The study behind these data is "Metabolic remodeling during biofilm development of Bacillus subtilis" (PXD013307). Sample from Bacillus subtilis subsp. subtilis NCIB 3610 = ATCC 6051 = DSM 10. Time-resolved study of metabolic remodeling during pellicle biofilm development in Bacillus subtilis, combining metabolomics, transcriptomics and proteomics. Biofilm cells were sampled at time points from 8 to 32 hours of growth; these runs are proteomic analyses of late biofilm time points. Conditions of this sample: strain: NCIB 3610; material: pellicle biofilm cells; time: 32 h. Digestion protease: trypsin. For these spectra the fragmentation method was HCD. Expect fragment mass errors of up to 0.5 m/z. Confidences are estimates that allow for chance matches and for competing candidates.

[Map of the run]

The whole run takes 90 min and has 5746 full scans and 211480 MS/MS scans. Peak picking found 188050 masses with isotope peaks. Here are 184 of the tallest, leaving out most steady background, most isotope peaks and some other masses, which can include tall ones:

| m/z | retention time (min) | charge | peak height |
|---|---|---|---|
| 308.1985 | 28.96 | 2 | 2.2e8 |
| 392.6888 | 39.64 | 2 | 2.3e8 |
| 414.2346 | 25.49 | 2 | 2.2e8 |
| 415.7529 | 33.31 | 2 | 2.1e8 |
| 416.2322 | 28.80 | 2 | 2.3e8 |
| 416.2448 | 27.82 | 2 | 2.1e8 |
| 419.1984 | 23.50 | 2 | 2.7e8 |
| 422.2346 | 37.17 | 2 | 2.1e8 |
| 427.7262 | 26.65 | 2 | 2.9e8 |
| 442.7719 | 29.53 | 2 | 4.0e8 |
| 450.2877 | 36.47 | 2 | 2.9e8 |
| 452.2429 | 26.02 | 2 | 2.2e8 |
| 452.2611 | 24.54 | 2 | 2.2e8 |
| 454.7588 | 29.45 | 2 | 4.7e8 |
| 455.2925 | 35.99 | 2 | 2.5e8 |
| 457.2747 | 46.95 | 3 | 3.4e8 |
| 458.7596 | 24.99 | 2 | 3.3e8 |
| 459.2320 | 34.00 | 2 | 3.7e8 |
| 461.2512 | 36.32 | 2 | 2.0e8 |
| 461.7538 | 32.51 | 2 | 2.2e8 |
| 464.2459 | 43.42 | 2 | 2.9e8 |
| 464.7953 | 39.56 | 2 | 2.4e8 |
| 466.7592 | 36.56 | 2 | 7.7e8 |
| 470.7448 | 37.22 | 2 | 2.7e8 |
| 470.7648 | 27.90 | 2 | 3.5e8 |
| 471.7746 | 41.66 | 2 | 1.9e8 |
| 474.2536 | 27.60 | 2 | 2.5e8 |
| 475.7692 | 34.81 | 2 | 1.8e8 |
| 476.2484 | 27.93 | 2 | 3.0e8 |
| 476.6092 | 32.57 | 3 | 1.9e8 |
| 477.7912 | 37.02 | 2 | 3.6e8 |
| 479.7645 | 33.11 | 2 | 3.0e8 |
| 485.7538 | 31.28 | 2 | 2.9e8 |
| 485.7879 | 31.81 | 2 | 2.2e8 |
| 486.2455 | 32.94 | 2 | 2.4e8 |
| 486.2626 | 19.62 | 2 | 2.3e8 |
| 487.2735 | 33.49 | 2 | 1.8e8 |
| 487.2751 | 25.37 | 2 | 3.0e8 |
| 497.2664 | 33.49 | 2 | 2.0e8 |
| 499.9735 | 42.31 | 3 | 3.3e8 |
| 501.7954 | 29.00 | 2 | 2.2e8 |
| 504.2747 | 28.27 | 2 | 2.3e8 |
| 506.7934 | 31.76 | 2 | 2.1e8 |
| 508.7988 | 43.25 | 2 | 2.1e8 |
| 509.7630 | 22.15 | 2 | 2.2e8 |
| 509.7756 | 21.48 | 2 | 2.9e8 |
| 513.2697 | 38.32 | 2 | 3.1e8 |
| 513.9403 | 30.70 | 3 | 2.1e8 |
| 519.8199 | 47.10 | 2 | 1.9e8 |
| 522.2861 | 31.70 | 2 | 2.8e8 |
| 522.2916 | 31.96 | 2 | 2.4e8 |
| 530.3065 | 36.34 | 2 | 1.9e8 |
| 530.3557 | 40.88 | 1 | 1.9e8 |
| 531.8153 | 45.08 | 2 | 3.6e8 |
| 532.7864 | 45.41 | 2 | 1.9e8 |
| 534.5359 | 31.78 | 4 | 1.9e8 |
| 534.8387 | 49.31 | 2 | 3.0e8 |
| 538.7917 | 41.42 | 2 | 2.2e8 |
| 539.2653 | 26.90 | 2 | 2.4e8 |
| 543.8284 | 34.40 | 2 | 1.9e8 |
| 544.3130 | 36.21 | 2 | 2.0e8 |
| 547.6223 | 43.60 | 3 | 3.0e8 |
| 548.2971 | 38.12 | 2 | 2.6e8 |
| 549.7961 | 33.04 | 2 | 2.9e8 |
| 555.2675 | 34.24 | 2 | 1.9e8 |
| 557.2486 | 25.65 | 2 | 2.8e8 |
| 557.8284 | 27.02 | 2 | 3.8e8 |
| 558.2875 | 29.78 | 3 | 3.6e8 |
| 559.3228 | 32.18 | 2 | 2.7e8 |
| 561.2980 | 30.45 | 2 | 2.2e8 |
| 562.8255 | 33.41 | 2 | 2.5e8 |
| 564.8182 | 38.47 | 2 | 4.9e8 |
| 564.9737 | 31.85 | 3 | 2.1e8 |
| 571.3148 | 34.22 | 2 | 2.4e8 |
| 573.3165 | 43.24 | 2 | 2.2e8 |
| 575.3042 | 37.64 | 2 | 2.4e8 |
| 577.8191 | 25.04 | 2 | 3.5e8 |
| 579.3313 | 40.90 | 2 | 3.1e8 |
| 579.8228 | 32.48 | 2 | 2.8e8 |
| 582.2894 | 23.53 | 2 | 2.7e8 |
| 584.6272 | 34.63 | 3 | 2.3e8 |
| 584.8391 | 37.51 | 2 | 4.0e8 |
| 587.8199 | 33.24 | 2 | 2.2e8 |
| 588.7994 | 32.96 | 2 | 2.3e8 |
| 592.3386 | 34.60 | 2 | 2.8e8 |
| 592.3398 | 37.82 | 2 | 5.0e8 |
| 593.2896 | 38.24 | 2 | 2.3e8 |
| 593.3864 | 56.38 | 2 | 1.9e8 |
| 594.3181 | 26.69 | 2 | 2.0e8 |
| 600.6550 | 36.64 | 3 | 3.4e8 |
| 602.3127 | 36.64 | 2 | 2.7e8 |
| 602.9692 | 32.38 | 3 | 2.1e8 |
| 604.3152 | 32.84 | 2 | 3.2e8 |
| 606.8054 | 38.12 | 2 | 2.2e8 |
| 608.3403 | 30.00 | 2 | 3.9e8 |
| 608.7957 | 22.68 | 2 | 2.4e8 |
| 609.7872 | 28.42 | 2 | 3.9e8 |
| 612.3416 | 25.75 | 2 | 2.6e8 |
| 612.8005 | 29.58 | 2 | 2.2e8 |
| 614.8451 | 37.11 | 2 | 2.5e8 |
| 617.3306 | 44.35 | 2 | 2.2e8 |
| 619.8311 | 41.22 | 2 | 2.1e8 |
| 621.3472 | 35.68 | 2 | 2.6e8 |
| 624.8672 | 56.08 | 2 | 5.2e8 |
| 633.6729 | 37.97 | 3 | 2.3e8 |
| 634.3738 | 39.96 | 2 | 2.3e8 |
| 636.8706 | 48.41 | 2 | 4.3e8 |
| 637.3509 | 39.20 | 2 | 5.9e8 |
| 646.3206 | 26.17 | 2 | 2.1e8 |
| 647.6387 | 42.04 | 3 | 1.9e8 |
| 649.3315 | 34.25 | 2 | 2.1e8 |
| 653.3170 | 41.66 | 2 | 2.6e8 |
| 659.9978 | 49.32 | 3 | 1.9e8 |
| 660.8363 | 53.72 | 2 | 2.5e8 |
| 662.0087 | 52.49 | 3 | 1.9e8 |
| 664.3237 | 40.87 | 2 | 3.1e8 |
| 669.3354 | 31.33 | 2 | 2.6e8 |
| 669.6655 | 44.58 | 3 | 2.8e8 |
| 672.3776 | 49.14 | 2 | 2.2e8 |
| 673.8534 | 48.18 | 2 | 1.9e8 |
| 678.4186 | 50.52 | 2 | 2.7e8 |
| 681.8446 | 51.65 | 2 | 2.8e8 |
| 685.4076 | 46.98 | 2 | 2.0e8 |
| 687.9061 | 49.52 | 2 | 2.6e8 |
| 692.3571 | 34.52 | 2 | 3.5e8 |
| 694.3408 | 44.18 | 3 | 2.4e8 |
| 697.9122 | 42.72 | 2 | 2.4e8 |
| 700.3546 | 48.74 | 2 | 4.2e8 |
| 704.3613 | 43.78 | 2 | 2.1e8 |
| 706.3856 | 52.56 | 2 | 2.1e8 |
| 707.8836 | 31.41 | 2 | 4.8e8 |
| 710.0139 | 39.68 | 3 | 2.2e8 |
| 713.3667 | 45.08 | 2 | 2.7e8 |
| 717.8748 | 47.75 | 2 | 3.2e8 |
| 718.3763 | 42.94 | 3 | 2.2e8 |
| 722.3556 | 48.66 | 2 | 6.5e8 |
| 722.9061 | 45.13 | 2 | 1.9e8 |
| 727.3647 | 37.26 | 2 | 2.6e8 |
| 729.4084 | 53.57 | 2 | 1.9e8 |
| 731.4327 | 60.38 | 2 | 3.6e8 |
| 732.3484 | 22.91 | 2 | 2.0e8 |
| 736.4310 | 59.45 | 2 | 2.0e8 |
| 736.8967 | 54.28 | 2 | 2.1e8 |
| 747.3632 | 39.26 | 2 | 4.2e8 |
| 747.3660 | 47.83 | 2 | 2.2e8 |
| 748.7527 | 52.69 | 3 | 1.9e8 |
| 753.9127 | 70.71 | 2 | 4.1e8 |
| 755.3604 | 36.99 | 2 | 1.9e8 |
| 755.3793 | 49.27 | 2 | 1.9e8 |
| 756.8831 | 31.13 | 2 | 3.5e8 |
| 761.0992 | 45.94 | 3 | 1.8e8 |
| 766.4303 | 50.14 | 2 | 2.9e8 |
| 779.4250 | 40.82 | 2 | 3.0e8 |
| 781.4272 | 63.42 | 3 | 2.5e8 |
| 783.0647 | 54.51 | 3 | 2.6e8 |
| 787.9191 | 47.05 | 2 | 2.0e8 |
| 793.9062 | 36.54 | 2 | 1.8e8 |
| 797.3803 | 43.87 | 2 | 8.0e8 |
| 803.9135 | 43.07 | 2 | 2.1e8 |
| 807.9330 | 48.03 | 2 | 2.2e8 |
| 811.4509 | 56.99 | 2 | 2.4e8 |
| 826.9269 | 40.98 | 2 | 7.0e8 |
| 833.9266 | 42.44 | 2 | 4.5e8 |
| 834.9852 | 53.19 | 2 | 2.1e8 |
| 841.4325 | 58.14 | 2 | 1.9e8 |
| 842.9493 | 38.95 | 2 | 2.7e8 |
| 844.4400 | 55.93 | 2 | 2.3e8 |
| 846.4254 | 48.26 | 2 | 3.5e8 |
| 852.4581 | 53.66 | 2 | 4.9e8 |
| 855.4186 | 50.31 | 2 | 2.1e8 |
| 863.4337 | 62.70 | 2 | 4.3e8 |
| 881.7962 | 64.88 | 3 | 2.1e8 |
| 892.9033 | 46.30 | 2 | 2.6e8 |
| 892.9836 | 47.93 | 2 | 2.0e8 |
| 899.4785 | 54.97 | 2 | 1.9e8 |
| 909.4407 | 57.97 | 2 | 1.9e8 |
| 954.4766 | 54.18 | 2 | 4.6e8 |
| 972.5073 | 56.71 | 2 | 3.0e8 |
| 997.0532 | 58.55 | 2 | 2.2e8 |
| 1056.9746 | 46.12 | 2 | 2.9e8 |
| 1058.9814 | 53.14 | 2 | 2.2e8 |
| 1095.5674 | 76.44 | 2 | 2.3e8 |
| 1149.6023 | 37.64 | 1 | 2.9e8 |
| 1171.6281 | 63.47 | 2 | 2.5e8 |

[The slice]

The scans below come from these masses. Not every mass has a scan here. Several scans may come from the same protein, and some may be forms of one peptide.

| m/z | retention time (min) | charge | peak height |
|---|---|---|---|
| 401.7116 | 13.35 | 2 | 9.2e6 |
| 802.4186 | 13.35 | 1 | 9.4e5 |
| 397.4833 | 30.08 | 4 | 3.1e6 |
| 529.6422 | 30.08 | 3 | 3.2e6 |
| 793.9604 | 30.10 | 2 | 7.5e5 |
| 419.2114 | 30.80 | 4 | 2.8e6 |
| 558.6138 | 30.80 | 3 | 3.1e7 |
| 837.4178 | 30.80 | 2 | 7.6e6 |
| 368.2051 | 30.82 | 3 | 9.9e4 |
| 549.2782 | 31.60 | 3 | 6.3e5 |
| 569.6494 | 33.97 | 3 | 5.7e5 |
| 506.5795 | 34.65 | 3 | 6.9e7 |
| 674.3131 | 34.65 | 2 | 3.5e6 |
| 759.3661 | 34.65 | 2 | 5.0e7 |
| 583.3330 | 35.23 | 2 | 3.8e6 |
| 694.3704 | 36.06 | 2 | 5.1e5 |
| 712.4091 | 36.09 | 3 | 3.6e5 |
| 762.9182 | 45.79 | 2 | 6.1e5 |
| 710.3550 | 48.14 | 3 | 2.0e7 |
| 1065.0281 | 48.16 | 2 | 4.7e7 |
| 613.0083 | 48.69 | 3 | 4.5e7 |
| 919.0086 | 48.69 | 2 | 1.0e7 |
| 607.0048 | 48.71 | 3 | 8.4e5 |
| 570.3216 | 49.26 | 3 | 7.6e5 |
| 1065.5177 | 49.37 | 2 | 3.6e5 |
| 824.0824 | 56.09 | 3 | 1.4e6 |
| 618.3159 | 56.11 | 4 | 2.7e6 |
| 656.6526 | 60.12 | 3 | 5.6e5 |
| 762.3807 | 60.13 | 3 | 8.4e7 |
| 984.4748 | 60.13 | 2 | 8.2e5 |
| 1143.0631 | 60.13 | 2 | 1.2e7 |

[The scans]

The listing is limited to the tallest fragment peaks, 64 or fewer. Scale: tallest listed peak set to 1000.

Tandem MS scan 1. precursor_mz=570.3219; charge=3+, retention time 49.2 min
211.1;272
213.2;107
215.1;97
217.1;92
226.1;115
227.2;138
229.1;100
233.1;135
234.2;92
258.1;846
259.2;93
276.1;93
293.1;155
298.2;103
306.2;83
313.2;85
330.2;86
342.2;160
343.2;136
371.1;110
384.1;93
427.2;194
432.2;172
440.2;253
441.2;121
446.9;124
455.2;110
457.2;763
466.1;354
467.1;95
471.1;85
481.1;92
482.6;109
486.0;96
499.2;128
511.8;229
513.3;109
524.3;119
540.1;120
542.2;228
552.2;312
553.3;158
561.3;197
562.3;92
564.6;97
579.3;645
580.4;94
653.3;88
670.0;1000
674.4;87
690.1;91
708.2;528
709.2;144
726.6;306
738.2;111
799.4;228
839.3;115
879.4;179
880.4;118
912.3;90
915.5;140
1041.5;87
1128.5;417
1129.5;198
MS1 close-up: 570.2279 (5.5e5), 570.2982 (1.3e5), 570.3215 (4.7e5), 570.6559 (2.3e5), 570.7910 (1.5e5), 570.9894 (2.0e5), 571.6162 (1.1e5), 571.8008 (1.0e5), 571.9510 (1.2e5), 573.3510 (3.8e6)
Likeliest peptide: SGIIPISELSSLHVEK
Estimated confidence: very high, 99%
Protein: Small ribosomal subunit protein bS1 homolog (ypfD, P38494)
Peak assignments: y2 +EK = 276.1, y5^2 +LHV = 313.2, y7 +SS = 799.4, y8 +L = 912.3, y8^2 = 457.2, y9 +E = 1041.5, y10 +S = 1128.5, y12^2 +PI = 670.0, y13^2 +I = 726.6, b3 +SGI = 258.1, b4 +I = 371.1, b10^2 = 499.2, b9-H2O^2 or y12^3 = 446.9, y10 isotope = 1129.5

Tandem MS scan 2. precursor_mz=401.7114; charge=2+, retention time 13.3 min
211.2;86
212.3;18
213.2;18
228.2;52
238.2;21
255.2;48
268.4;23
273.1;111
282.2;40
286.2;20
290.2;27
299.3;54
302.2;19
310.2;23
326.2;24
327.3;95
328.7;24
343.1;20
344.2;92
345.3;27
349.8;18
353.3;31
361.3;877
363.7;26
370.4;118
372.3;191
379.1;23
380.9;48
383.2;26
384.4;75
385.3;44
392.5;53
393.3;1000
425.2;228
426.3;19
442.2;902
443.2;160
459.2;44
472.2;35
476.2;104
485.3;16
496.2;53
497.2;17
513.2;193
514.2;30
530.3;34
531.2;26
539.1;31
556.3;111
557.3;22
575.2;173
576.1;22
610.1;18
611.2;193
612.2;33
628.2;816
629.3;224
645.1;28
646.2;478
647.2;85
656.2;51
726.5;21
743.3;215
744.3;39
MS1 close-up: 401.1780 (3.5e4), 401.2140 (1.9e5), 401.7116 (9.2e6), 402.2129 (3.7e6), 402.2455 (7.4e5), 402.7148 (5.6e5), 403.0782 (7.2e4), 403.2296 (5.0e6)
Likeliest peptide: RAVDADR
Estimated confidence: very high, 99%
Protein: Small ribosomal subunit protein bS1 homolog (ypfD, P38494)
Peak assignments: y2 +DR = 290.2, y3 +A = 361.3, y4 +D = 476.2, y5 +V = 575.2, y6 +A = 646.2, b2 +RA = 228.2, b3 +V = 327.3, b4 +D = 442.2, b5 +A = 513.2, b6 +D = 628.2, y2-NH3 = 273.1, y3-NH3 = 344.2, y4-NH3 = 459.2, b2-NH3 = 211.2, b3-NH3 = 310.2, b4-NH3 = 425.2, b5-NH3 = 496.2, b6-NH3 = 611.2, a3 = 299.3, b4-NH3 isotope = 426.3, b4 isotope = 443.2, b5-NH3 isotope = 497.2, b5 isotope = 514.2, y5 isotope = 576.1, b6-NH3 isotope = 612.2, b6 isotope = 629.3, y6 isotope = 647.2

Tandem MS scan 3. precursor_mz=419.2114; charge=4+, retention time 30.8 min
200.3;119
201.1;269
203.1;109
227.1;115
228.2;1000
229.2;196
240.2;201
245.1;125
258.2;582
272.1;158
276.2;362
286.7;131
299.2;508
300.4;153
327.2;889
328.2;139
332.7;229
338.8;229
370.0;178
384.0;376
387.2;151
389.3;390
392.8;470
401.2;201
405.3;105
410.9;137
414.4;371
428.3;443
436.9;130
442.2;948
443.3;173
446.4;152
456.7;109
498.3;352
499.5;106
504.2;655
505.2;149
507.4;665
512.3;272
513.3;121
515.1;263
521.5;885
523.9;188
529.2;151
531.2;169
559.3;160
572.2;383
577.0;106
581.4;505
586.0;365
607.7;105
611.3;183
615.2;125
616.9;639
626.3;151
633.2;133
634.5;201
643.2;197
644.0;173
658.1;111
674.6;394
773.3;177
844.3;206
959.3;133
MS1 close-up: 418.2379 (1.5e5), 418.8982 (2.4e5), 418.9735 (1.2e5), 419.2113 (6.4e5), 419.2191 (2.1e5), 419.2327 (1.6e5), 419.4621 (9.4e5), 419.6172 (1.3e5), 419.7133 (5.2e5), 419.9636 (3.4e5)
Against scan 2, the neutral mass is about 871.41 Da heavier. Recurring here: that scan's b2, b3 and b4.
Likeliest peptide: RAVDADRAWEDLEK
Estimated confidence: very high, 99%
Protein: Small ribosomal subunit protein bS1 homolog (ypfD, P38494)
Peak assignments: y2 +EK = 276.2, y3 +L = 389.3, y4 +D = 504.2, y8^2 = 523.9, y9^2 +D = 581.4, y10^2 +A = 616.9, y11^2 +D = 674.6, b2 +RA = 228.2, b3 +V = 327.2, b4 +D = 442.2, b7^2 +ADR = 392.8, b8^2 +A = 428.3, b9^2 +W = 521.5, b10^2 +E = 586.0, b11^2 +D = 643.2, b6-NH3 = 611.3, b9-H2O^2 = 512.3, b10-H2O^2 = 577.0, a3 = 299.2, b4 isotope = 443.3, y4 isotope = 505.2

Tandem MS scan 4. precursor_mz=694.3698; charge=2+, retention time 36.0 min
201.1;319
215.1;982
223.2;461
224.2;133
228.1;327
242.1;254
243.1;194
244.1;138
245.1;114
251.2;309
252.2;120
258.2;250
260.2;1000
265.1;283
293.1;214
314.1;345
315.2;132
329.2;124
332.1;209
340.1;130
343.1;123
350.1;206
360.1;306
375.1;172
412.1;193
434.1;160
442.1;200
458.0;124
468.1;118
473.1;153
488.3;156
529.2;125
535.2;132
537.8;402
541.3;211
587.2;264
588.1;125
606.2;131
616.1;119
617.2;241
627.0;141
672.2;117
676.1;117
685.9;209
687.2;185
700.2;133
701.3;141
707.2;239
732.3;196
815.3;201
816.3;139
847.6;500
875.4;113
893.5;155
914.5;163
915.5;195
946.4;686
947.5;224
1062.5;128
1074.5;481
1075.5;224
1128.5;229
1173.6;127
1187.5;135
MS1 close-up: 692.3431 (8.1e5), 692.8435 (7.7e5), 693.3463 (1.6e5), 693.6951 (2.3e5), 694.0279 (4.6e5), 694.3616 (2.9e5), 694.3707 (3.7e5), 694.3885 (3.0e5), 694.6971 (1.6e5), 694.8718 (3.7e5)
Likeliest peptide: DVVKVDDELDLK
Estimated confidence: very high, 99%
Protein: Small ribosomal subunit protein bS1 homolog (ypfD, P38494)
Peak assignments: y2 +LK = 260.2, y3 +D = 375.1, y4 +L = 488.3, y5 +E = 617.2, y6 +D = 732.3, y7 +D = 847.6, y8 +V = 946.4, y9 +K = 1074.5, y9^2 = 537.8, y10 +V = 1173.6, b2 +DV = 215.1, b3 +V = 314.1, b4 +K = 442.1, b5 +V = 541.3, b10 = 1128.5, y2-H2O = 242.1, y8 isotope = 947.5, y9 isotope = 1075.5

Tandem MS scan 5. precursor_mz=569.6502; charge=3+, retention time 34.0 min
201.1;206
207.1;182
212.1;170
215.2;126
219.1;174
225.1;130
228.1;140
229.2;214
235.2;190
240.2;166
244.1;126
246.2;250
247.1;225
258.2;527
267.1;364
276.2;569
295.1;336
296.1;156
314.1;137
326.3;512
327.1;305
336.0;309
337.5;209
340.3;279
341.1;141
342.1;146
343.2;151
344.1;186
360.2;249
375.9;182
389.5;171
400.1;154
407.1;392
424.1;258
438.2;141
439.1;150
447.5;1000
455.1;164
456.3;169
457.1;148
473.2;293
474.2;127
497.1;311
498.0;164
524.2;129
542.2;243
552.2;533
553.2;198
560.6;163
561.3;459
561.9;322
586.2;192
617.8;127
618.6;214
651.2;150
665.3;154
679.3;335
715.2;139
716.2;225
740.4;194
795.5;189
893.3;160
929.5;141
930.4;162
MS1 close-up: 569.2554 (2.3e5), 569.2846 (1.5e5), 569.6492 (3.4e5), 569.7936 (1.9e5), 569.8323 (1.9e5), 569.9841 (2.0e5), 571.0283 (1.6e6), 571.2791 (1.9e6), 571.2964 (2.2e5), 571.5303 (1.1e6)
Likeliest peptide: VEDK[+70.0419]HVDVEIINVK
Estimated confidence: low, 45%
Other possibilities: VEDK[+70.0419]HVDVEILNVK (low, 45%)
Protein: Small ribosomal subunit protein bS1 homolog (ypfD, P38494)
Peak assignments, assuming the first: y2 +VK = 246.2, y3 +N = 360.2, y4 +I = 473.2, y5 +I = 586.2, y6 +E = 715.2, y8 +DV = 929.5, b3 +VED = 344.1, b4 +K[+70.0419] = 542.2, b5 +H = 679.3, b5^2 = 340.3, b7 +VD = 893.3, b7^2 = 447.5, b8^2 +V = 497.1, b9^2 +E = 561.3, b10^2 +I = 617.8, y3-NH3 = 343.2, b4-H2O = 524.2, b9-H2O^2 = 552.2, a2 = 201.1, b2 or y2-NH3 = 229.2, y4 isotope = 474.2

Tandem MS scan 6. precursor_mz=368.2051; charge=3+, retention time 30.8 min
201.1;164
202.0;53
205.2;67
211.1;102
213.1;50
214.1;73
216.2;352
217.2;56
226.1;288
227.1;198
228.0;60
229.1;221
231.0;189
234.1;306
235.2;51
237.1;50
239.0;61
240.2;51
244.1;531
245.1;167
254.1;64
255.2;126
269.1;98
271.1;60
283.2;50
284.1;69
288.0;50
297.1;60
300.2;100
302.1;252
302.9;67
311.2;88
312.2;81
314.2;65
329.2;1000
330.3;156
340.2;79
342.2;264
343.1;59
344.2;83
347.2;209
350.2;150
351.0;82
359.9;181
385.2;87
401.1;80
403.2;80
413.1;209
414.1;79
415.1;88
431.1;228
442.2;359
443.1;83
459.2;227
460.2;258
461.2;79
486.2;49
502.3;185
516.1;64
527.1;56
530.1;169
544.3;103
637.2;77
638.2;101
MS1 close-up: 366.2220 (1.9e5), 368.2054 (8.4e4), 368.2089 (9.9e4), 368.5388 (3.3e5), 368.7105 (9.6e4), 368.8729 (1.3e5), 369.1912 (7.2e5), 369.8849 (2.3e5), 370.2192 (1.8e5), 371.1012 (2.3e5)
Likeliest peptide: VEDDALILSK
Estimated confidence: very high, 99%
Protein: Small ribosomal subunit protein bS1 homolog (ypfD, P38494)
Peak assignments: y2 +SK = 234.1, y3 +L = 347.2, y4 +I = 460.2, y9^2 = 502.3, b2 +VE = 229.1, b3 +D = 344.2, b4 +D = 459.2, b5 +A = 530.1, b2-H2O = 211.1, a2 = 201.1, a4 = 431.1, y4 isotope = 461.2

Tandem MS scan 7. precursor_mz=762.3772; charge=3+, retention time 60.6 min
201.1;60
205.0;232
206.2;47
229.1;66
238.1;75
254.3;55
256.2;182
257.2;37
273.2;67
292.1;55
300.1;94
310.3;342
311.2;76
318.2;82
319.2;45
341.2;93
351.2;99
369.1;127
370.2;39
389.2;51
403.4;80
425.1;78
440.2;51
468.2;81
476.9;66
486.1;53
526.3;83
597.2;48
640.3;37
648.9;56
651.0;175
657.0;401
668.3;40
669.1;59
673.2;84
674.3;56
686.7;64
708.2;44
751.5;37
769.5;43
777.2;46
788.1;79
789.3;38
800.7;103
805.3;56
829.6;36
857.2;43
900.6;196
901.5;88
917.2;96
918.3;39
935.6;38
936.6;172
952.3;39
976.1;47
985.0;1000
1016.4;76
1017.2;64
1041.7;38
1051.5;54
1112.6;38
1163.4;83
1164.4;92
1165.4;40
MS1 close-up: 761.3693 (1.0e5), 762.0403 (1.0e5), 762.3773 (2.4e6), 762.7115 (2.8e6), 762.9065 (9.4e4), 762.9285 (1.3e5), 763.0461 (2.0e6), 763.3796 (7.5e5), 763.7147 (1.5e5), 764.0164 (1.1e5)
Likeliest peptide: GFIPASLVEAHFVEDFTDYK
Estimated confidence: very high, 99%
Protein: Small ribosomal subunit protein bS1 homolog (ypfD, P38494)
Peak assignments: y2 +YK = 310.3, y3 +D = 425.1, y4 +T = 526.3, y5 +F = 673.2, y6 +D = 788.1, y7 +E = 917.2, y8 +V = 1016.4, y9 +F = 1163.4, y10^2 +H = 651.0, y13^2 +VEA = 800.7, y15^2 +SL = 900.6, y17^2 +PA = 985.0, y17^3 = 657.0, b2 +GF = 205.0, b3 +I = 318.2, b5 +PA = 486.1, y2-H2O = 292.1, b3-H2O = 300.1, b5-H2O = 468.2, b7-H2O = 668.3, y6 isotope = 789.3, y7 isotope = 918.3

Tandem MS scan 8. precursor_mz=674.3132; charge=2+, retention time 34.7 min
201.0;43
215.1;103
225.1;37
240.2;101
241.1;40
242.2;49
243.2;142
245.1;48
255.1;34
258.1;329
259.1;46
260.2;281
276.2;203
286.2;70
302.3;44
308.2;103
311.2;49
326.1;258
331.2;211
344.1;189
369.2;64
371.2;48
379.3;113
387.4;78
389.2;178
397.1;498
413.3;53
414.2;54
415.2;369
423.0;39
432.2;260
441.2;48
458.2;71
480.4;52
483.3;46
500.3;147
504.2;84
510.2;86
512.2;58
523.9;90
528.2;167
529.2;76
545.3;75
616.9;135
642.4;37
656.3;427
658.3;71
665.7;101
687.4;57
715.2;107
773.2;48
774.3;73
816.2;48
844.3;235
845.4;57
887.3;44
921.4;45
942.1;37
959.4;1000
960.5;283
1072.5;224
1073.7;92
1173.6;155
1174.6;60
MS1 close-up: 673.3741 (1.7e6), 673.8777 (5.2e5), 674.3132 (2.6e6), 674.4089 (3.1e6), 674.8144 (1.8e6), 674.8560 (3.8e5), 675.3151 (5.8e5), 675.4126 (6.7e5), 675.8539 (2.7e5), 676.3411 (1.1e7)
Against scan 3, the neutral mass is about 326.20 Da lighter. Shared peaks include that scan's y2, y3, y4, y8^2 and y10^2.
Likeliest peptide: DADRAWEDLEK
Estimated confidence: very high, 99%
Protein: Small ribosomal subunit protein bS1 homolog (ypfD, P38494)
Peak assignments: y2 +EK = 276.2, y3 +L = 389.2, y4 +D = 504.2, y8^2 = 523.9, y10^2 +AD = 616.9, b4 = 458.2, b5 +A = 529.2, b6 +W = 715.2, b7 +E = 844.3, b8 +D = 959.4, b9 +L = 1072.5, y2-H2O = 258.1, y3-H2O = 371.2, y5-H2O^2 = 308.2, b4-NH3 = 441.2, b5-NH3 = 512.2, b7 isotope = 845.4, b8 isotope = 960.5, b9 isotope = 1073.7

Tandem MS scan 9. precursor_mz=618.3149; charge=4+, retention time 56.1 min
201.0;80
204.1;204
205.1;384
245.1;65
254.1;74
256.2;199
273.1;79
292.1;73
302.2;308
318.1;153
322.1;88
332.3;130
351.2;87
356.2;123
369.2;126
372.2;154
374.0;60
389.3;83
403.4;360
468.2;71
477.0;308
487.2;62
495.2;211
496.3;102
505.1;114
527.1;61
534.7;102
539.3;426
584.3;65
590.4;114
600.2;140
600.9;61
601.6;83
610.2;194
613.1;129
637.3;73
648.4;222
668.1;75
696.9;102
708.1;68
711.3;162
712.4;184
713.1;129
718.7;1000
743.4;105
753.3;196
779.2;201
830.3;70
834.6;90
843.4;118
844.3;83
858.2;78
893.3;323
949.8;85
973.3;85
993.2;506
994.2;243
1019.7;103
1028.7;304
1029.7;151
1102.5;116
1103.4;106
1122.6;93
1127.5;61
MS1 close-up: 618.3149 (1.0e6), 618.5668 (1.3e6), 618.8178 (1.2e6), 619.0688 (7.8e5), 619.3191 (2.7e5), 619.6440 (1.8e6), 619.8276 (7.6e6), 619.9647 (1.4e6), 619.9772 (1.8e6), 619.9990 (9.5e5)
Relative to scan 7, this peptide measures about 185.12 Da heavier. The peaks in common include that scan's b2 and b3. Shifted by that mass: scan 7's y2 to 495.2 (y4 here), y3 to 610.2 (y5 here), y4 to 711.3 (y6 here), y6 to 973.3 (y8 here), y7 to 1102.5 (y9 here).
Likeliest peptide: GFIPASLVEAHFVEDFTDYKGK
Estimated confidence: very high, 99%
Protein: Small ribosomal subunit protein bS1 homolog (ypfD, P38494)
Peak assignments: y2 +GK = 204.1, y4 +YK = 495.2, y5 +D = 610.2, y6 +T = 711.3, y6^2 = 356.2, y8 +DF = 973.3, y8^2 = 487.2, y9 +E = 1102.5, y12^2 +HFV = 743.4, y13^2 +A = 779.2, y14^2 +E = 843.4, y15^2 +V = 893.3, y16^2 +L = 949.8, y17^2 +S = 993.2, y18^2 +A = 1028.7, y19^3 +P = 718.7, b2 +GF = 205.1, b3 +I = 318.1, b11 = 1122.6, b5-H2O = 468.2

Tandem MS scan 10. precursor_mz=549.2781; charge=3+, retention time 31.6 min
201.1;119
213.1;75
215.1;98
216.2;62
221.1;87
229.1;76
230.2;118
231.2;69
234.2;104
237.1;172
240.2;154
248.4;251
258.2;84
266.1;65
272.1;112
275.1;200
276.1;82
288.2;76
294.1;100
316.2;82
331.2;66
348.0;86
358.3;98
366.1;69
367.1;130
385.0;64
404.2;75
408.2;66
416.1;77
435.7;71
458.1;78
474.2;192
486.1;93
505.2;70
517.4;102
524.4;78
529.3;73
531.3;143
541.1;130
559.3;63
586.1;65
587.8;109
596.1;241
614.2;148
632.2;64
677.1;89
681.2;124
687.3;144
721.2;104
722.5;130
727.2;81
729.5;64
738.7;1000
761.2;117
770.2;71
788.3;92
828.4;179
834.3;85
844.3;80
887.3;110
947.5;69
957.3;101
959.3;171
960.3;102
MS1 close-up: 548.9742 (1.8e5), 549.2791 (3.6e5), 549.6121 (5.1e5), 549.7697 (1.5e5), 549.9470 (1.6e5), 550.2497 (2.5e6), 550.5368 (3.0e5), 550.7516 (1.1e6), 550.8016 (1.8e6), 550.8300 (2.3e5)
Likeliest peptide: AVDADRAWEDLEKK
Estimated confidence: very high, 99%
Protein: Small ribosomal subunit protein bS1 homolog (ypfD, P38494)
Peak assignments: y2 +KK = 275.1, y3 +E = 404.2, y4 +L = 517.4, y5 +D = 632.2, y6 +E = 761.2, y7 +W = 947.5, y7^2 = 474.2, y9^2 +RA = 587.8, y12^2 +DAD = 738.7, y13^2 +V = 788.3, y12-H2O^2 = 729.5, a3 or y2-NH3 = 258.2, y11^2 or b7-H2O = 681.2

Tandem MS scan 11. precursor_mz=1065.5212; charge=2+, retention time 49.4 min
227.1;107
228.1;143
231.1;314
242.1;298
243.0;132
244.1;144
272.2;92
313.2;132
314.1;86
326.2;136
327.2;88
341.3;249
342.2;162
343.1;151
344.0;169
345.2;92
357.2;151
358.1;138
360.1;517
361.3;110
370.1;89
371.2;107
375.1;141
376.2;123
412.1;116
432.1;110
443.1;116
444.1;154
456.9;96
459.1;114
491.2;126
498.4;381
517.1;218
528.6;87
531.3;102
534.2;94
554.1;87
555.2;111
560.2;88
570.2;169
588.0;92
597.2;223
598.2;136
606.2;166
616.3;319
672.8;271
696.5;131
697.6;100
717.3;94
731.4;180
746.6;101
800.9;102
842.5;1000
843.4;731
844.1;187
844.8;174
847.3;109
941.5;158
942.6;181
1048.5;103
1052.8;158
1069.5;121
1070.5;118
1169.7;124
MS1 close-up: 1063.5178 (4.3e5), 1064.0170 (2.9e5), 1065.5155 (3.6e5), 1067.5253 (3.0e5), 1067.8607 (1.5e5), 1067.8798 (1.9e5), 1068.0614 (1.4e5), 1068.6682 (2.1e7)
Likeliest peptide: TEEMN[+0.9840]QIDVQVPEVGDVVK
Estimated confidence: high, 95%
Protein: Small ribosomal subunit protein bS1 homolog (ypfD, P38494)
Peak assignments: y3 +VVK = 345.2, y6 +VGD = 616.3, y8 +PE = 842.5, y9 +V = 941.5, y10 +Q = 1069.5, b2 +TE = 231.1, b3 +E = 360.1, b4 +M = 491.2, b5 +N[+0.9840] = 606.2, b7 +QI = 847.3, y2-H2O = 228.1, b6-NH3 = 717.3, b3 isotope = 361.3

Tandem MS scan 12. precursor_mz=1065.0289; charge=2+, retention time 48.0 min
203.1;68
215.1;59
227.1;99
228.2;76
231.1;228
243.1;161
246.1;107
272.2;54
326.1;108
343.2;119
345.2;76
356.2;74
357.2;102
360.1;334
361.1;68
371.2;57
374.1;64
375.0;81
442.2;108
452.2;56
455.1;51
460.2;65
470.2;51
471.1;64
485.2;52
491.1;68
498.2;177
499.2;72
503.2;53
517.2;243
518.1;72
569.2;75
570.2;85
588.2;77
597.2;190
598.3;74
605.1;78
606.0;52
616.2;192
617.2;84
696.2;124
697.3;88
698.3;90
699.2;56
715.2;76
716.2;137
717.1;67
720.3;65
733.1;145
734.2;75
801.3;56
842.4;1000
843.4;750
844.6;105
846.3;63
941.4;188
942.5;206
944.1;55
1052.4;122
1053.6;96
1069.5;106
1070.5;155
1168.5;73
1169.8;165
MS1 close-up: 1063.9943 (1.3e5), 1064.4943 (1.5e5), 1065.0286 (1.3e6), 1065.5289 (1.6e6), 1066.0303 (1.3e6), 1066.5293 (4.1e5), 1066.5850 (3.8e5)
Relative to scan 11, the neutral mass is about 0.98 Da lighter. The peaks in common include that scan's b2, b3, b4, y3, y6, y8, y9 and y10.
Likeliest peptide: TEEMNQIDVQVPEVGDVVK
Estimated confidence: very high, 99%
Protein: Small ribosomal subunit protein bS1 homolog (ypfD, P38494)
Peak assignments: y2 +VK = 246.1, y3 +V = 345.2, y4 +D = 460.2, y5 +G = 517.2, y6 +V = 616.2, y8 +PE = 842.4, y9 +V = 941.4, y10 +Q = 1069.5, y11 +V = 1168.5, b2 +TE = 231.1, b3 +E = 360.1, b4 +M = 491.1, b5 +N = 605.1, b6 +Q = 733.1, b7 +I = 846.3, y4-H2O = 442.2, y10-NH3 = 1052.4, b5-NH3 = 588.2, b6-H2O = 715.2, b6-NH3 = 716.2, a2 = 203.1, b3 isotope = 361.1, y5 isotope = 518.1, y6 isotope = 617.2, b6-NH3 isotope = 717.1, b6 isotope = 734.2, y10-NH3 isotope = 1053.6

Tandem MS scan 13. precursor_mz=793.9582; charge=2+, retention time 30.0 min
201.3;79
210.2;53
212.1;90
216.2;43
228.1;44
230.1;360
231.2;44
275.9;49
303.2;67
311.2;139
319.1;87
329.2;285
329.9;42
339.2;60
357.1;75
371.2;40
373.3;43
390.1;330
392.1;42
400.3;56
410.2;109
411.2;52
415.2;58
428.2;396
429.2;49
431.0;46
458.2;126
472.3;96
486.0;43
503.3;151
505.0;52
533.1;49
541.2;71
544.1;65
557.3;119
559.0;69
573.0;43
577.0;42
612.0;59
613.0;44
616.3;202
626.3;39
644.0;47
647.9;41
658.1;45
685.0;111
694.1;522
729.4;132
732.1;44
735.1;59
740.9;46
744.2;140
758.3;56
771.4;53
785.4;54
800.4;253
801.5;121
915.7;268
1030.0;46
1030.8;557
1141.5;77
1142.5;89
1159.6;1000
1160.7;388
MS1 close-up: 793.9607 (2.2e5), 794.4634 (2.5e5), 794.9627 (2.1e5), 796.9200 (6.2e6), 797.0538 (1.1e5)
Likeliest peptide: VTKVEDDALILSKR
Estimated confidence: very high, 99%
Protein: Small ribosomal subunit protein bS1 homolog (ypfD, P38494)
Peak assignments: y2 +KR = 303.2, y3 +S = 390.1, y4 +L = 503.3, y5 +I = 616.3, y6 +L = 729.4, y7 +A = 800.4, y8 +D = 915.7, y8^2 = 458.2, y9 +D = 1030.8, y10 +E = 1159.6, y12^2 +KV = 694.1, b3 +VTK = 329.2, b4 +V = 428.2, b5 +E = 557.3, y10-H2O = 1141.5, y10-NH3 = 1142.5, y12-H2O^2 = 685.0, b3-H2O = 311.2, b4-H2O = 410.2, a4 = 400.3, b4 isotope = 429.2, y7 isotope = 801.5, y10 isotope = 1160.7

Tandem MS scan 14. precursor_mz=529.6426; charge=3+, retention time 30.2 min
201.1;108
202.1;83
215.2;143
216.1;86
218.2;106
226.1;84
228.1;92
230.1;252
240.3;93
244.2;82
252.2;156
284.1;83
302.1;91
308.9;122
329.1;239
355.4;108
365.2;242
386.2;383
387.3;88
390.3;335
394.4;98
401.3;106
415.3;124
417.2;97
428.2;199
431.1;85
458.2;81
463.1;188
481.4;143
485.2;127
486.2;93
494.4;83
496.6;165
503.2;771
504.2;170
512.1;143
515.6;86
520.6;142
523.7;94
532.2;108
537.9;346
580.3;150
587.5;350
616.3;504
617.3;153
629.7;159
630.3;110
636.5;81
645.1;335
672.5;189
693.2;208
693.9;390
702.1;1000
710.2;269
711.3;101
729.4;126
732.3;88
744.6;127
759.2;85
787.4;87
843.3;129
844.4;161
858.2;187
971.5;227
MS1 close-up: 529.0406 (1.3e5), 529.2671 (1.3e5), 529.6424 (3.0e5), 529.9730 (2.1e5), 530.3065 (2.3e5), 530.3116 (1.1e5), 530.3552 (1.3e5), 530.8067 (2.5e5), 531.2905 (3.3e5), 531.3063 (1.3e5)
Same neutral mass as scan 13, in a different charge state and at about the same time. Shared peaks include that scan's b3, b4, y3, y4, y5, y6, y8^2 and y12^2.
Likeliest peptide: VTKVEDDALILSKR
Estimated confidence: very high, 99%
Protein: Small ribosomal subunit protein bS1 homolog (ypfD, P38494)
Peak assignments: y3 +SKR = 390.3, y4 +L = 503.2, y5 +I = 616.3, y6 +L = 729.4, y8^2 +DA = 458.2, y10^2 +ED = 580.3, y11^2 +V = 629.7, y12^2 +K = 693.9, y13^2 +T = 744.6, b2 +VT = 201.1, b3 +K = 329.1, b4 +V = 428.2, b7 +EDD = 787.4, b7^2 = 394.4, b8 +A = 858.2, b9 +L = 971.5, y4-H2O = 485.2, precursor-H2O^3 = 523.7, y4 isotope = 504.2, y5 isotope = 617.3

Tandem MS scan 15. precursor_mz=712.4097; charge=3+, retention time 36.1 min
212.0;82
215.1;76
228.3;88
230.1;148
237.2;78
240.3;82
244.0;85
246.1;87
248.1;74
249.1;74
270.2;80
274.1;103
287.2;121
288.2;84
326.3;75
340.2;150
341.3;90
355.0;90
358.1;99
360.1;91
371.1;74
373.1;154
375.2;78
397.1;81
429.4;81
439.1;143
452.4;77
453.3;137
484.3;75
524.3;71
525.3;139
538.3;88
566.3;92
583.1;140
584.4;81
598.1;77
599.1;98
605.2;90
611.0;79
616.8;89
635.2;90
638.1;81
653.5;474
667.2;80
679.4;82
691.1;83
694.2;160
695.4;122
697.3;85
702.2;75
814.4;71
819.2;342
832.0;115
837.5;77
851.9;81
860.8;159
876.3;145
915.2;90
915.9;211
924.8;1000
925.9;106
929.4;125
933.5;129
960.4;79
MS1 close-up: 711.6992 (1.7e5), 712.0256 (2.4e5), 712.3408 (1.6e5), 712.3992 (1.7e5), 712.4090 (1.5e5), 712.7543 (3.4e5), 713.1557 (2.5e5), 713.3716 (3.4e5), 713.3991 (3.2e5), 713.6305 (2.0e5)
Likeliest peptide: GIVTKVEDKHVDVEIINVK
Estimated confidence: low, 50%
Other possibilities: GIVTKVEDKHVDVEILNVK (low, 50%)
Protein: Small ribosomal subunit protein bS1 homolog (ypfD, P38494)
Peak assignments, assuming the first: y2 +VK = 246.1, y3 +N = 360.1, y4^2 +I = 237.2, y7 +VEI = 814.4, y8 +D = 929.4, y14^2 = 819.2, y16^2 +TK = 933.5, b3 +GIV = 270.2, b4 +T = 371.1, b15^2 = 832.0, y16-H2O^2 = 924.8

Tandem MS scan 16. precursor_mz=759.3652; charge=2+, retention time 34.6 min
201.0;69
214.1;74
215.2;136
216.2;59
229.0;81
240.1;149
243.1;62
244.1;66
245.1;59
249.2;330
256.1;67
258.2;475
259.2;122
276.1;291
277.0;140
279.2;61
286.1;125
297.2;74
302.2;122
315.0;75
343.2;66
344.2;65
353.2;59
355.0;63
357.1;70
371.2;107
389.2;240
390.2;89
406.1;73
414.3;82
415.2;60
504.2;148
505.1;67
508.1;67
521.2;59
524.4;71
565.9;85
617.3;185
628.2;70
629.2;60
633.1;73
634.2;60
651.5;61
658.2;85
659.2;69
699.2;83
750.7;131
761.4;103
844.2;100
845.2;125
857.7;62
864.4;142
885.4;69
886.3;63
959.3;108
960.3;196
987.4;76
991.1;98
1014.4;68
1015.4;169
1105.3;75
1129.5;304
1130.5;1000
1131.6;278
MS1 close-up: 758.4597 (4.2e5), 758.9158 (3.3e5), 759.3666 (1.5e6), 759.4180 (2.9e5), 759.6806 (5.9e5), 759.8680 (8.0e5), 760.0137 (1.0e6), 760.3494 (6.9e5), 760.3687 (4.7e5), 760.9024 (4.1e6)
Relative to scan 10, the neutral mass is about 128.10 Da lighter. Shifted by that mass: scan 10's y3 to 276.1 (y2 here), y4 to 389.2 (y3 here), y5 to 504.2 (y4 here).
Likeliest peptide: AVDADRAWEDLEK
Estimated confidence: very high, 99%
Protein: Small ribosomal subunit protein bS1 homolog (ypfD, P38494)
Peak assignments: y2 +EK = 276.1, y3 +L = 389.2, y4 +D = 504.2, b3 +AVD = 286.1, b4 +A = 357.1, b6 +DR = 628.2, b7 +A = 699.2, b8 +W = 885.4, b9 +E = 1014.4, b10 +D = 1129.5, y3-H2O = 371.2, a3 = 258.2, precursor-H2O^2 = 750.7, y3 isotope = 390.2, y4 isotope = 505.1

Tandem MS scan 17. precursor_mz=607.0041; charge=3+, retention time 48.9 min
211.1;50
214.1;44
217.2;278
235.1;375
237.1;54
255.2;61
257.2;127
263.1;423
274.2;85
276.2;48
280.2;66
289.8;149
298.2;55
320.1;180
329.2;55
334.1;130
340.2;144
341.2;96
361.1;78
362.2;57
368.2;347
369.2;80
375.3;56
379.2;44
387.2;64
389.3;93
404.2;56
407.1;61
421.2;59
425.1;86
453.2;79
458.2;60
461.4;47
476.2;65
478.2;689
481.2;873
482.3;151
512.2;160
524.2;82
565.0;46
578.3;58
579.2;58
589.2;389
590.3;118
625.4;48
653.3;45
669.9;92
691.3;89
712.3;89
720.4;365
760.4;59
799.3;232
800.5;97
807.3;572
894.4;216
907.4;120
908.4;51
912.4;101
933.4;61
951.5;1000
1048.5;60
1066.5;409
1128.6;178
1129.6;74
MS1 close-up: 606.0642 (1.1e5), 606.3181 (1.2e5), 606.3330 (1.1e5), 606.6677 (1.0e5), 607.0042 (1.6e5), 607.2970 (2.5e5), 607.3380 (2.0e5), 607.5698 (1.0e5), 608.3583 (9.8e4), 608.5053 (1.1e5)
Relative to scan 1, this peptide measures about 110.05 Da heavier. Shared peaks include that scan's y2, y7, y8, y10 and y12^2. Shifted by that mass: scan 1's b3 to 368.2 (b4 here), b4 to 481.2 (b5 here).
Likeliest peptide: QS[-18.0106]GIIPISELSSLHVEK
Estimated confidence: moderate, 65%
Other possibilities: QSGIIPIS[-18.0106]ELSSLHVEK (very low, 10%)
Protein: Small ribosomal subunit protein bS1 homolog (ypfD, P38494), if the peptide is right
Peak assignments, assuming the first: y2 +EK = 276.2, y3 +V = 375.3, y4 +H = 512.2, y5 +L = 625.4, y6 +S = 712.3, y7 +S = 799.3, y8 +L = 912.4, y10 +SE = 1128.6, y12^2 +PI = 669.9, b3 +QS[-18.0106]G = 255.2, b4 +I = 368.2, b5 +I = 481.2, b6 +P = 578.3, b6^2 = 289.8, b7 +I = 691.3, b9 +SE = 907.4, b3-H2O = 237.1, b8-H2O = 760.4, a5 = 453.2, b4 isotope = 369.2, b5 isotope = 482.3, y7 isotope = 800.5, b9 isotope = 908.4, y10 isotope = 1129.6

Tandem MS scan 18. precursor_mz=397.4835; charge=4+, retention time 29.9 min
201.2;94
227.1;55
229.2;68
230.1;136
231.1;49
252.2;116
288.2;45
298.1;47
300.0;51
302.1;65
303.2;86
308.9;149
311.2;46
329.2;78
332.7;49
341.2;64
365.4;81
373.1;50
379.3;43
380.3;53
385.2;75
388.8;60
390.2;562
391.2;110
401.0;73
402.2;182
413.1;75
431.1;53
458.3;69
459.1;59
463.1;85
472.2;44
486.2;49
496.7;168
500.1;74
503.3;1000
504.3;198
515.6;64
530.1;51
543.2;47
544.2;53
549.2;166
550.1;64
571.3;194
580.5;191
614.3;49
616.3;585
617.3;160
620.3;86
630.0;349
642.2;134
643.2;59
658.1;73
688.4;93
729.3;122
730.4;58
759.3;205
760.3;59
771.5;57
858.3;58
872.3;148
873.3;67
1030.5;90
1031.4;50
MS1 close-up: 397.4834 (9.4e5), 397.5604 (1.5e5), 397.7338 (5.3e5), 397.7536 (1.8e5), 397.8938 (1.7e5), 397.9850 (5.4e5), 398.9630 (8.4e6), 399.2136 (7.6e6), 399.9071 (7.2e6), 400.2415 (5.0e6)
The same neutral mass as scan 14, at another charge and at about the same time. The peaks in common include that scan's b8, y3, y4, y5, y6, y8^2, y10^2 and y11^2.
Likeliest peptide: VTKVEDDALILSKR
Estimated confidence: very high, 99%
Protein: Small ribosomal subunit protein bS1 homolog (ypfD, P38494)
Peak assignments: y2 +KR = 303.2, y3 +S = 390.2, y4 +L = 503.3, y4^2 = 252.2, y5 +I = 616.3, y5^2 = 308.9, y6 +L = 729.3, y6^2 = 365.4, y7^2 +A = 401.0, y8^2 +D = 458.3, y9 +D = 1030.5, y10^2 +E = 580.5, y11^2 +V = 630.0, y12^3 +K = 463.1, y13^3 +T = 496.7, b2 +VT = 201.2, b3 +K = 329.2, b8 = 858.3, y10-H2O^2 = 571.3, b3-H2O = 311.2, y3 isotope = 391.2, y4 isotope = 504.3, y5 isotope = 617.3, y6 isotope = 730.4, y9 isotope = 1031.4

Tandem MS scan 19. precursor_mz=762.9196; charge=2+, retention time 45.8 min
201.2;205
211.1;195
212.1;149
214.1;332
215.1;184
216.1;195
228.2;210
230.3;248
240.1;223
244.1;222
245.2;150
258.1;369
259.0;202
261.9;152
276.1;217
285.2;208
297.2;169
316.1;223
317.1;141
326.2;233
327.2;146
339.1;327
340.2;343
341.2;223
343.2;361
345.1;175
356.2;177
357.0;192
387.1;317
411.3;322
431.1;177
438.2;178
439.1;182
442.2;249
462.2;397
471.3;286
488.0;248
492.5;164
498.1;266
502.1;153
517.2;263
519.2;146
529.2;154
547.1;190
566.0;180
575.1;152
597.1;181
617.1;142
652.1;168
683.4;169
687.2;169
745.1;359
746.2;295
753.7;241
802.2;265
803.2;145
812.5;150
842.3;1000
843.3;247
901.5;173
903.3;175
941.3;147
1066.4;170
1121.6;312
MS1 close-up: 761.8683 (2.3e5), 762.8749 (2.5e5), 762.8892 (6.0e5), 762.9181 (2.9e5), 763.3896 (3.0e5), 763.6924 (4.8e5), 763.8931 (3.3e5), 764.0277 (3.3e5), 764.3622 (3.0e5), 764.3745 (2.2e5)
Likeliest peptide: QIDVQVPEVGDVVK
Estimated confidence: low, 40%
Protein: Small ribosomal subunit protein bS1 homolog (ypfD, P38494), if the peptide is right
Peak assignments: y3 +VVK = 345.1, y5 +GD = 517.2, y7 +EV = 745.1, y8 +P = 842.3, y9 +V = 941.3, y9^2 = 471.3, b3 +QID = 357.0, b6 +VQV = 683.4, y2-H2O = 228.2, y4-H2O = 442.2, b3-H2O = 339.1, b4-H2O = 438.2, b4-NH3 = 439.1, a2 = 214.1, precursor-H2O^2 = 753.7, y8 isotope = 843.3

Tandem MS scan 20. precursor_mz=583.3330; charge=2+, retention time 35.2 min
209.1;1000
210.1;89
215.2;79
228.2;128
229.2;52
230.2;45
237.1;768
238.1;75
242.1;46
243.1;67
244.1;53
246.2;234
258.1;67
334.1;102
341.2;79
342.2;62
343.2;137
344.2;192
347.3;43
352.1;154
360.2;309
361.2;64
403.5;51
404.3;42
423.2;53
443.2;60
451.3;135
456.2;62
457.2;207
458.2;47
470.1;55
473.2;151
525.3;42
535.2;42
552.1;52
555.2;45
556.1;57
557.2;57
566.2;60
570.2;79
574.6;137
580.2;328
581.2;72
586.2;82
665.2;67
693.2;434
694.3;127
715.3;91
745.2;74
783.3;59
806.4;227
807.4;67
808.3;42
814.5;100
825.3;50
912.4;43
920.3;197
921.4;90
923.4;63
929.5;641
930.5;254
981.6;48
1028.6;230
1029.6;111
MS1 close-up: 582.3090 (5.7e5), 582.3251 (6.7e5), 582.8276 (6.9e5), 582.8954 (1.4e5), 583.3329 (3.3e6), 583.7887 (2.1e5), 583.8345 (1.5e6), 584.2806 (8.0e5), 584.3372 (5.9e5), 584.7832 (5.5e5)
Likeliest peptide: HVDVEIINVK
Estimated confidence: low, 50%
Other possibilities: HVDVEILNVK (low, 50%)
Protein: Small ribosomal subunit protein bS1 homolog (ypfD, P38494)
Peak assignments, assuming the first: y2 +VK = 246.2, y3 +N = 360.2, y4 +I = 473.2, y5 +I = 586.2, y6 +E = 715.3, y7 +V = 814.5, y8 +D = 929.5, y9 +V = 1028.6, b2 +HV = 237.1, b3 +D = 352.1, b4 +V = 451.3, b5 +E = 580.2, b6 +I = 693.2, b7 +I = 806.4, b8 +N = 920.3, y2-H2O = 228.2, y3-NH3 = 343.2, y8-NH3 = 912.4, b3-H2O = 334.1, a2 = 209.1, a4 = 423.2, precursor-H2O^2 = 574.6, y3 isotope = 361.2, b5 isotope = 581.2, b6 isotope = 694.3, b7 isotope = 807.4, b8 isotope = 921.4, y8 isotope = 930.5, y9 isotope = 1029.6

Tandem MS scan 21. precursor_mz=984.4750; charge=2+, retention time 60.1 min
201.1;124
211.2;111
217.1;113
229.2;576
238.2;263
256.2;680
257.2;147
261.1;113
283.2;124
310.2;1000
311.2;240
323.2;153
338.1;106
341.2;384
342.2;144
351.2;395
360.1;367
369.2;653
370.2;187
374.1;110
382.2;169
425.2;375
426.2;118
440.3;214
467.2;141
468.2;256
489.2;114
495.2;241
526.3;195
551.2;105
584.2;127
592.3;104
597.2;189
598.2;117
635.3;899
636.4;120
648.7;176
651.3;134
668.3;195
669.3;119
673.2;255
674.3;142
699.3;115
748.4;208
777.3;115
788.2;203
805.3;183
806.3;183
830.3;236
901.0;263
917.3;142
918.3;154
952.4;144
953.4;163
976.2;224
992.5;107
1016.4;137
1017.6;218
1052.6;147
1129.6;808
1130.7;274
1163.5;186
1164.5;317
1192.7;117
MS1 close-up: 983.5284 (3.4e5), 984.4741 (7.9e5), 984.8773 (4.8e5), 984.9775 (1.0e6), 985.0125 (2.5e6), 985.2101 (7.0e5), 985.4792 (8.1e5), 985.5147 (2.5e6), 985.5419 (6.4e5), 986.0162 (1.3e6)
Compared with scan 7, the neutral mass is about 317.17 Da lighter. The two peak together, so the shorter may have broken off the longer in the ion source. The peaks in common include scan 7's y2, y3, y4, y5, y6, y7, y8 and y9.
Likeliest peptide: PASLVEAHFVEDFTDYK
Estimated confidence: very high, 99%
Protein: Small ribosomal subunit protein bS1 homolog (ypfD, P38494)
Peak assignments: y2 +YK = 310.2, y3 +D = 425.2, y4 +T = 526.3, y5 +F = 673.2, y6 +D = 788.2, y7 +E = 917.3, y8 +V = 1016.4, y9 +F = 1163.5, b3 +PAS = 256.2, b4 +L = 369.2, b5 +V = 468.2, b6 +E = 597.2, b7 +A = 668.3, b8 +H = 805.3, b9 +F = 952.4, b3-H2O = 238.2, b4-H2O = 351.2, a4 = 341.2, a5 = 440.3, b4 isotope = 370.2, y3 isotope = 426.2, y5 isotope = 674.3

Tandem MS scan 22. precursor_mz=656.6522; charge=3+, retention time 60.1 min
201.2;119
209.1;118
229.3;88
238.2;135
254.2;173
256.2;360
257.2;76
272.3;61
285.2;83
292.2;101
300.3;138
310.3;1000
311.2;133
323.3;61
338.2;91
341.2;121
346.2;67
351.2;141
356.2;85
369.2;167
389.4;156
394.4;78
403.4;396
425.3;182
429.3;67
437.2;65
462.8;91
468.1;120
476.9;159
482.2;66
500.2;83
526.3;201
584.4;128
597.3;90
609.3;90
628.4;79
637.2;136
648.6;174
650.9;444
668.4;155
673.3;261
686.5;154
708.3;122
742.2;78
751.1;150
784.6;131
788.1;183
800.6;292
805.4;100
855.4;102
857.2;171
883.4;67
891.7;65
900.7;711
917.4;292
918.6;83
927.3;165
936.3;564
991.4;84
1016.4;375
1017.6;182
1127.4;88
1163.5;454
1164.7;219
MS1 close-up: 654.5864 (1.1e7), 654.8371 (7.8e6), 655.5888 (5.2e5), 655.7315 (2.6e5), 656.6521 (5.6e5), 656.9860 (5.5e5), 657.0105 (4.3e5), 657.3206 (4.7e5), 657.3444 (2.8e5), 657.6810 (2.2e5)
Same neutral mass as scan 21, at another charge and at about the same time. Recurring here: that scan's b8, y2, y3, y4, y5, y7, y8 and y9.
Likeliest peptide: PASLVEAHFVEDFTDYK
Estimated confidence: very high, 99%
Protein: Small ribosomal subunit protein bS1 homolog (ypfD, P38494)
Peak assignments: y2 +YK = 310.3, y3 +D = 425.3, y4 +T = 526.3, y5 +F = 673.3, y7 +ED = 917.4, y8 +V = 1016.4, y9 +F = 1163.5, y11^2 +AH = 686.5, y12^2 +E = 751.1, y13^2 +V = 800.6, y14^2 +L = 857.2, y15^2 +S = 900.7, y16^2 +A = 936.3, b3 +PAS = 256.2, b4 +L = 369.2, b6 +VE = 597.3, b7 +A = 668.4, b8 +H = 805.4, b8^2 = 403.4, b9^2 +F = 476.9, b12^2 +VED = 648.6, y2-H2O = 292.2, y15-H2O^2 = 891.7, b4-H2O = 351.2, b8-H2O^2 = 394.4, a4 = 341.2, y8 isotope = 1017.6, y9 isotope = 1164.7

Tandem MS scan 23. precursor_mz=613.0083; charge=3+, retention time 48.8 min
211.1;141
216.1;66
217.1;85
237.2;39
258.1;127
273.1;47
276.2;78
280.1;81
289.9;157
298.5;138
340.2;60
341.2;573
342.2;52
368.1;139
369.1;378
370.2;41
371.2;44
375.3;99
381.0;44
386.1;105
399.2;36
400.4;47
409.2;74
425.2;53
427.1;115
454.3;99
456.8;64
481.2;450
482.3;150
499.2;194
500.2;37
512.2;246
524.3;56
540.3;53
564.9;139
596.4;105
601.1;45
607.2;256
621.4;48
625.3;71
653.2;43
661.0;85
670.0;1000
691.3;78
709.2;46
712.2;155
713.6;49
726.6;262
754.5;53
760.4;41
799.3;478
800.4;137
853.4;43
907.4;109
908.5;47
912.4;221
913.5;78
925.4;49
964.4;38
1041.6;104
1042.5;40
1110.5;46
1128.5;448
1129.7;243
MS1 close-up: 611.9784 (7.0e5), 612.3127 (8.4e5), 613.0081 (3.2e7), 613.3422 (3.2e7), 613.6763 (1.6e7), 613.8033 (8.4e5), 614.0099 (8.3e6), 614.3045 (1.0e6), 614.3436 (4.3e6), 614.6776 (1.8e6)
Against scan 1, this peptide measures about 128.06 Da heavier. The peaks in common include that scan's y2, y7, y8, y8^2, y9, y10, y12^2 and y13^2. Moved by the same mass: that scan's b3 to 386.1 (b4 here), b4 to 499.2 (b5 here).
Likeliest peptide: QSGIIPISELSSLHVEK
Estimated confidence: very high, 99%
Protein: Small ribosomal subunit protein bS1 homolog (ypfD, P38494)
Peak assignments: y2 +EK = 276.2, y3 +V = 375.3, y4 +H = 512.2, y5 +L = 625.3, y6 +S = 712.2, y7 +S = 799.3, y8 +L = 912.4, y8^2 = 456.8, y9 +E = 1041.6, y10 +S = 1128.5, y10^2 = 564.9, y11^2 +I = 621.4, y12^2 +P = 670.0, y13^2 +I = 726.6, b2 +QS = 216.1, b3 +G = 273.1, b4 +I = 386.1, b5 +I = 499.2, b6 +P = 596.4, b7 +I = 709.2, b9 +SE = 925.4, y2-H2O = 258.1, y10-H2O = 1110.5, y12-H2O^2 = 661.0, b4-H2O = 368.1, b4-NH3 = 369.1, b5-H2O = 481.2, b7-H2O = 691.3, b9-H2O = 907.4, b9-H2O^2 = 454.3, b4-NH3 isotope = 370.2, b5-H2O isotope = 482.3, b5 isotope = 500.2, y7 isotope = 800.4, b9-H2O isotope = 908.5, y8 isotope = 913.5, y9 isotope = 1042.5, y10 isotope = 1129.7

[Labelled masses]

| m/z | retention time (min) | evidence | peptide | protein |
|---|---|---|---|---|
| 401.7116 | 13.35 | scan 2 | RAVDADR | ypfD |
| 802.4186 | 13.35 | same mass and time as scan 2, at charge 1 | RAVDADR | ypfD |
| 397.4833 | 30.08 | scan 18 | VTKVEDDALILSKR | ypfD |
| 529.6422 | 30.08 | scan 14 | VTKVEDDALILSKR | ypfD |
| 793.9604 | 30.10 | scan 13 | VTKVEDDALILSKR | ypfD |
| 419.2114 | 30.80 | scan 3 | RAVDADRAWEDLEK | ypfD |
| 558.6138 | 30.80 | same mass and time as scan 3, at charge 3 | RAVDADRAWEDLEK | ypfD |
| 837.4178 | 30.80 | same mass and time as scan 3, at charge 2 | RAVDADRAWEDLEK | ypfD |
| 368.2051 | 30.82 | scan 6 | VEDDALILSK | ypfD |
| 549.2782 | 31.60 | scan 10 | AVDADRAWEDLEKK | ypfD |
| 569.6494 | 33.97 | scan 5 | VEDK[+70.0419]HVDVEIINVK (I or L uncertain) | ypfD |
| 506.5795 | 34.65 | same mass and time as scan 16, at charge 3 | AVDADRAWEDLEK | ypfD |
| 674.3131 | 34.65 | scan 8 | DADRAWEDLEK | ypfD |
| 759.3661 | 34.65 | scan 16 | AVDADRAWEDLEK | ypfD |
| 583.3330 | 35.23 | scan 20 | HVDVEIINVK (I or L uncertain) | ypfD |
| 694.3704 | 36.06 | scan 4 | DVVKVDDELDLK | ypfD |
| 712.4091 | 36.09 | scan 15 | GIVTKVEDKHVDVEIINVK (I or L uncertain) | ypfD |
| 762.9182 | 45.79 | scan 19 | QIDVQVPEVGDVVK (only a guess) | ypfD, if the peptide is right |
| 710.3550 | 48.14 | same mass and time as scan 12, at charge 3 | TEEMNQIDVQVPEVGDVVK | ypfD |
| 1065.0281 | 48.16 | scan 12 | TEEMNQIDVQVPEVGDVVK | ypfD |
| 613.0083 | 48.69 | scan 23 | QSGIIPISELSSLHVEK | ypfD |
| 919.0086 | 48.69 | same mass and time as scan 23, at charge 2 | QSGIIPISELSSLHVEK | ypfD |
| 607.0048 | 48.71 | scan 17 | QS[-18.0106]GIIPISELSSLHVEK (uncertain) | ypfD, if the peptide is right |
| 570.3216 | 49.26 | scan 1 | SGIIPISELSSLHVEK | ypfD |
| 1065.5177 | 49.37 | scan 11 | TEEMN[+0.9840]QIDVQVPEVGDVVK | ypfD |
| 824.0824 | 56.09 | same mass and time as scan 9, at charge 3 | GFIPASLVEAHFVEDFTDYKGK | ypfD |
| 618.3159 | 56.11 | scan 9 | GFIPASLVEAHFVEDFTDYKGK | ypfD |
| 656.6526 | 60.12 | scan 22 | PASLVEAHFVEDFTDYK | ypfD |
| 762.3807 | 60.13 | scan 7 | GFIPASLVEAHFVEDFTDYK | ypfD |
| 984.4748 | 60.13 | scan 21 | PASLVEAHFVEDFTDYK | ypfD |
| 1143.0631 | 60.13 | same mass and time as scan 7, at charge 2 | GFIPASLVEAHFVEDFTDYK | ypfD |

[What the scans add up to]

- Scans 1, 2, 3, 4, 5, 6, 7, 8, 9, 10, 11, 12, 13, 14, 15, 16, 18, 20, 21, 22 and 23: 17 peptides of Small ribosomal subunit protein bS1 homolog (ypfD, P38494). These scans cover residues 2-56, 59-98 and 125-146 of its 382 residues. Scans 17 and 19 may belong here too.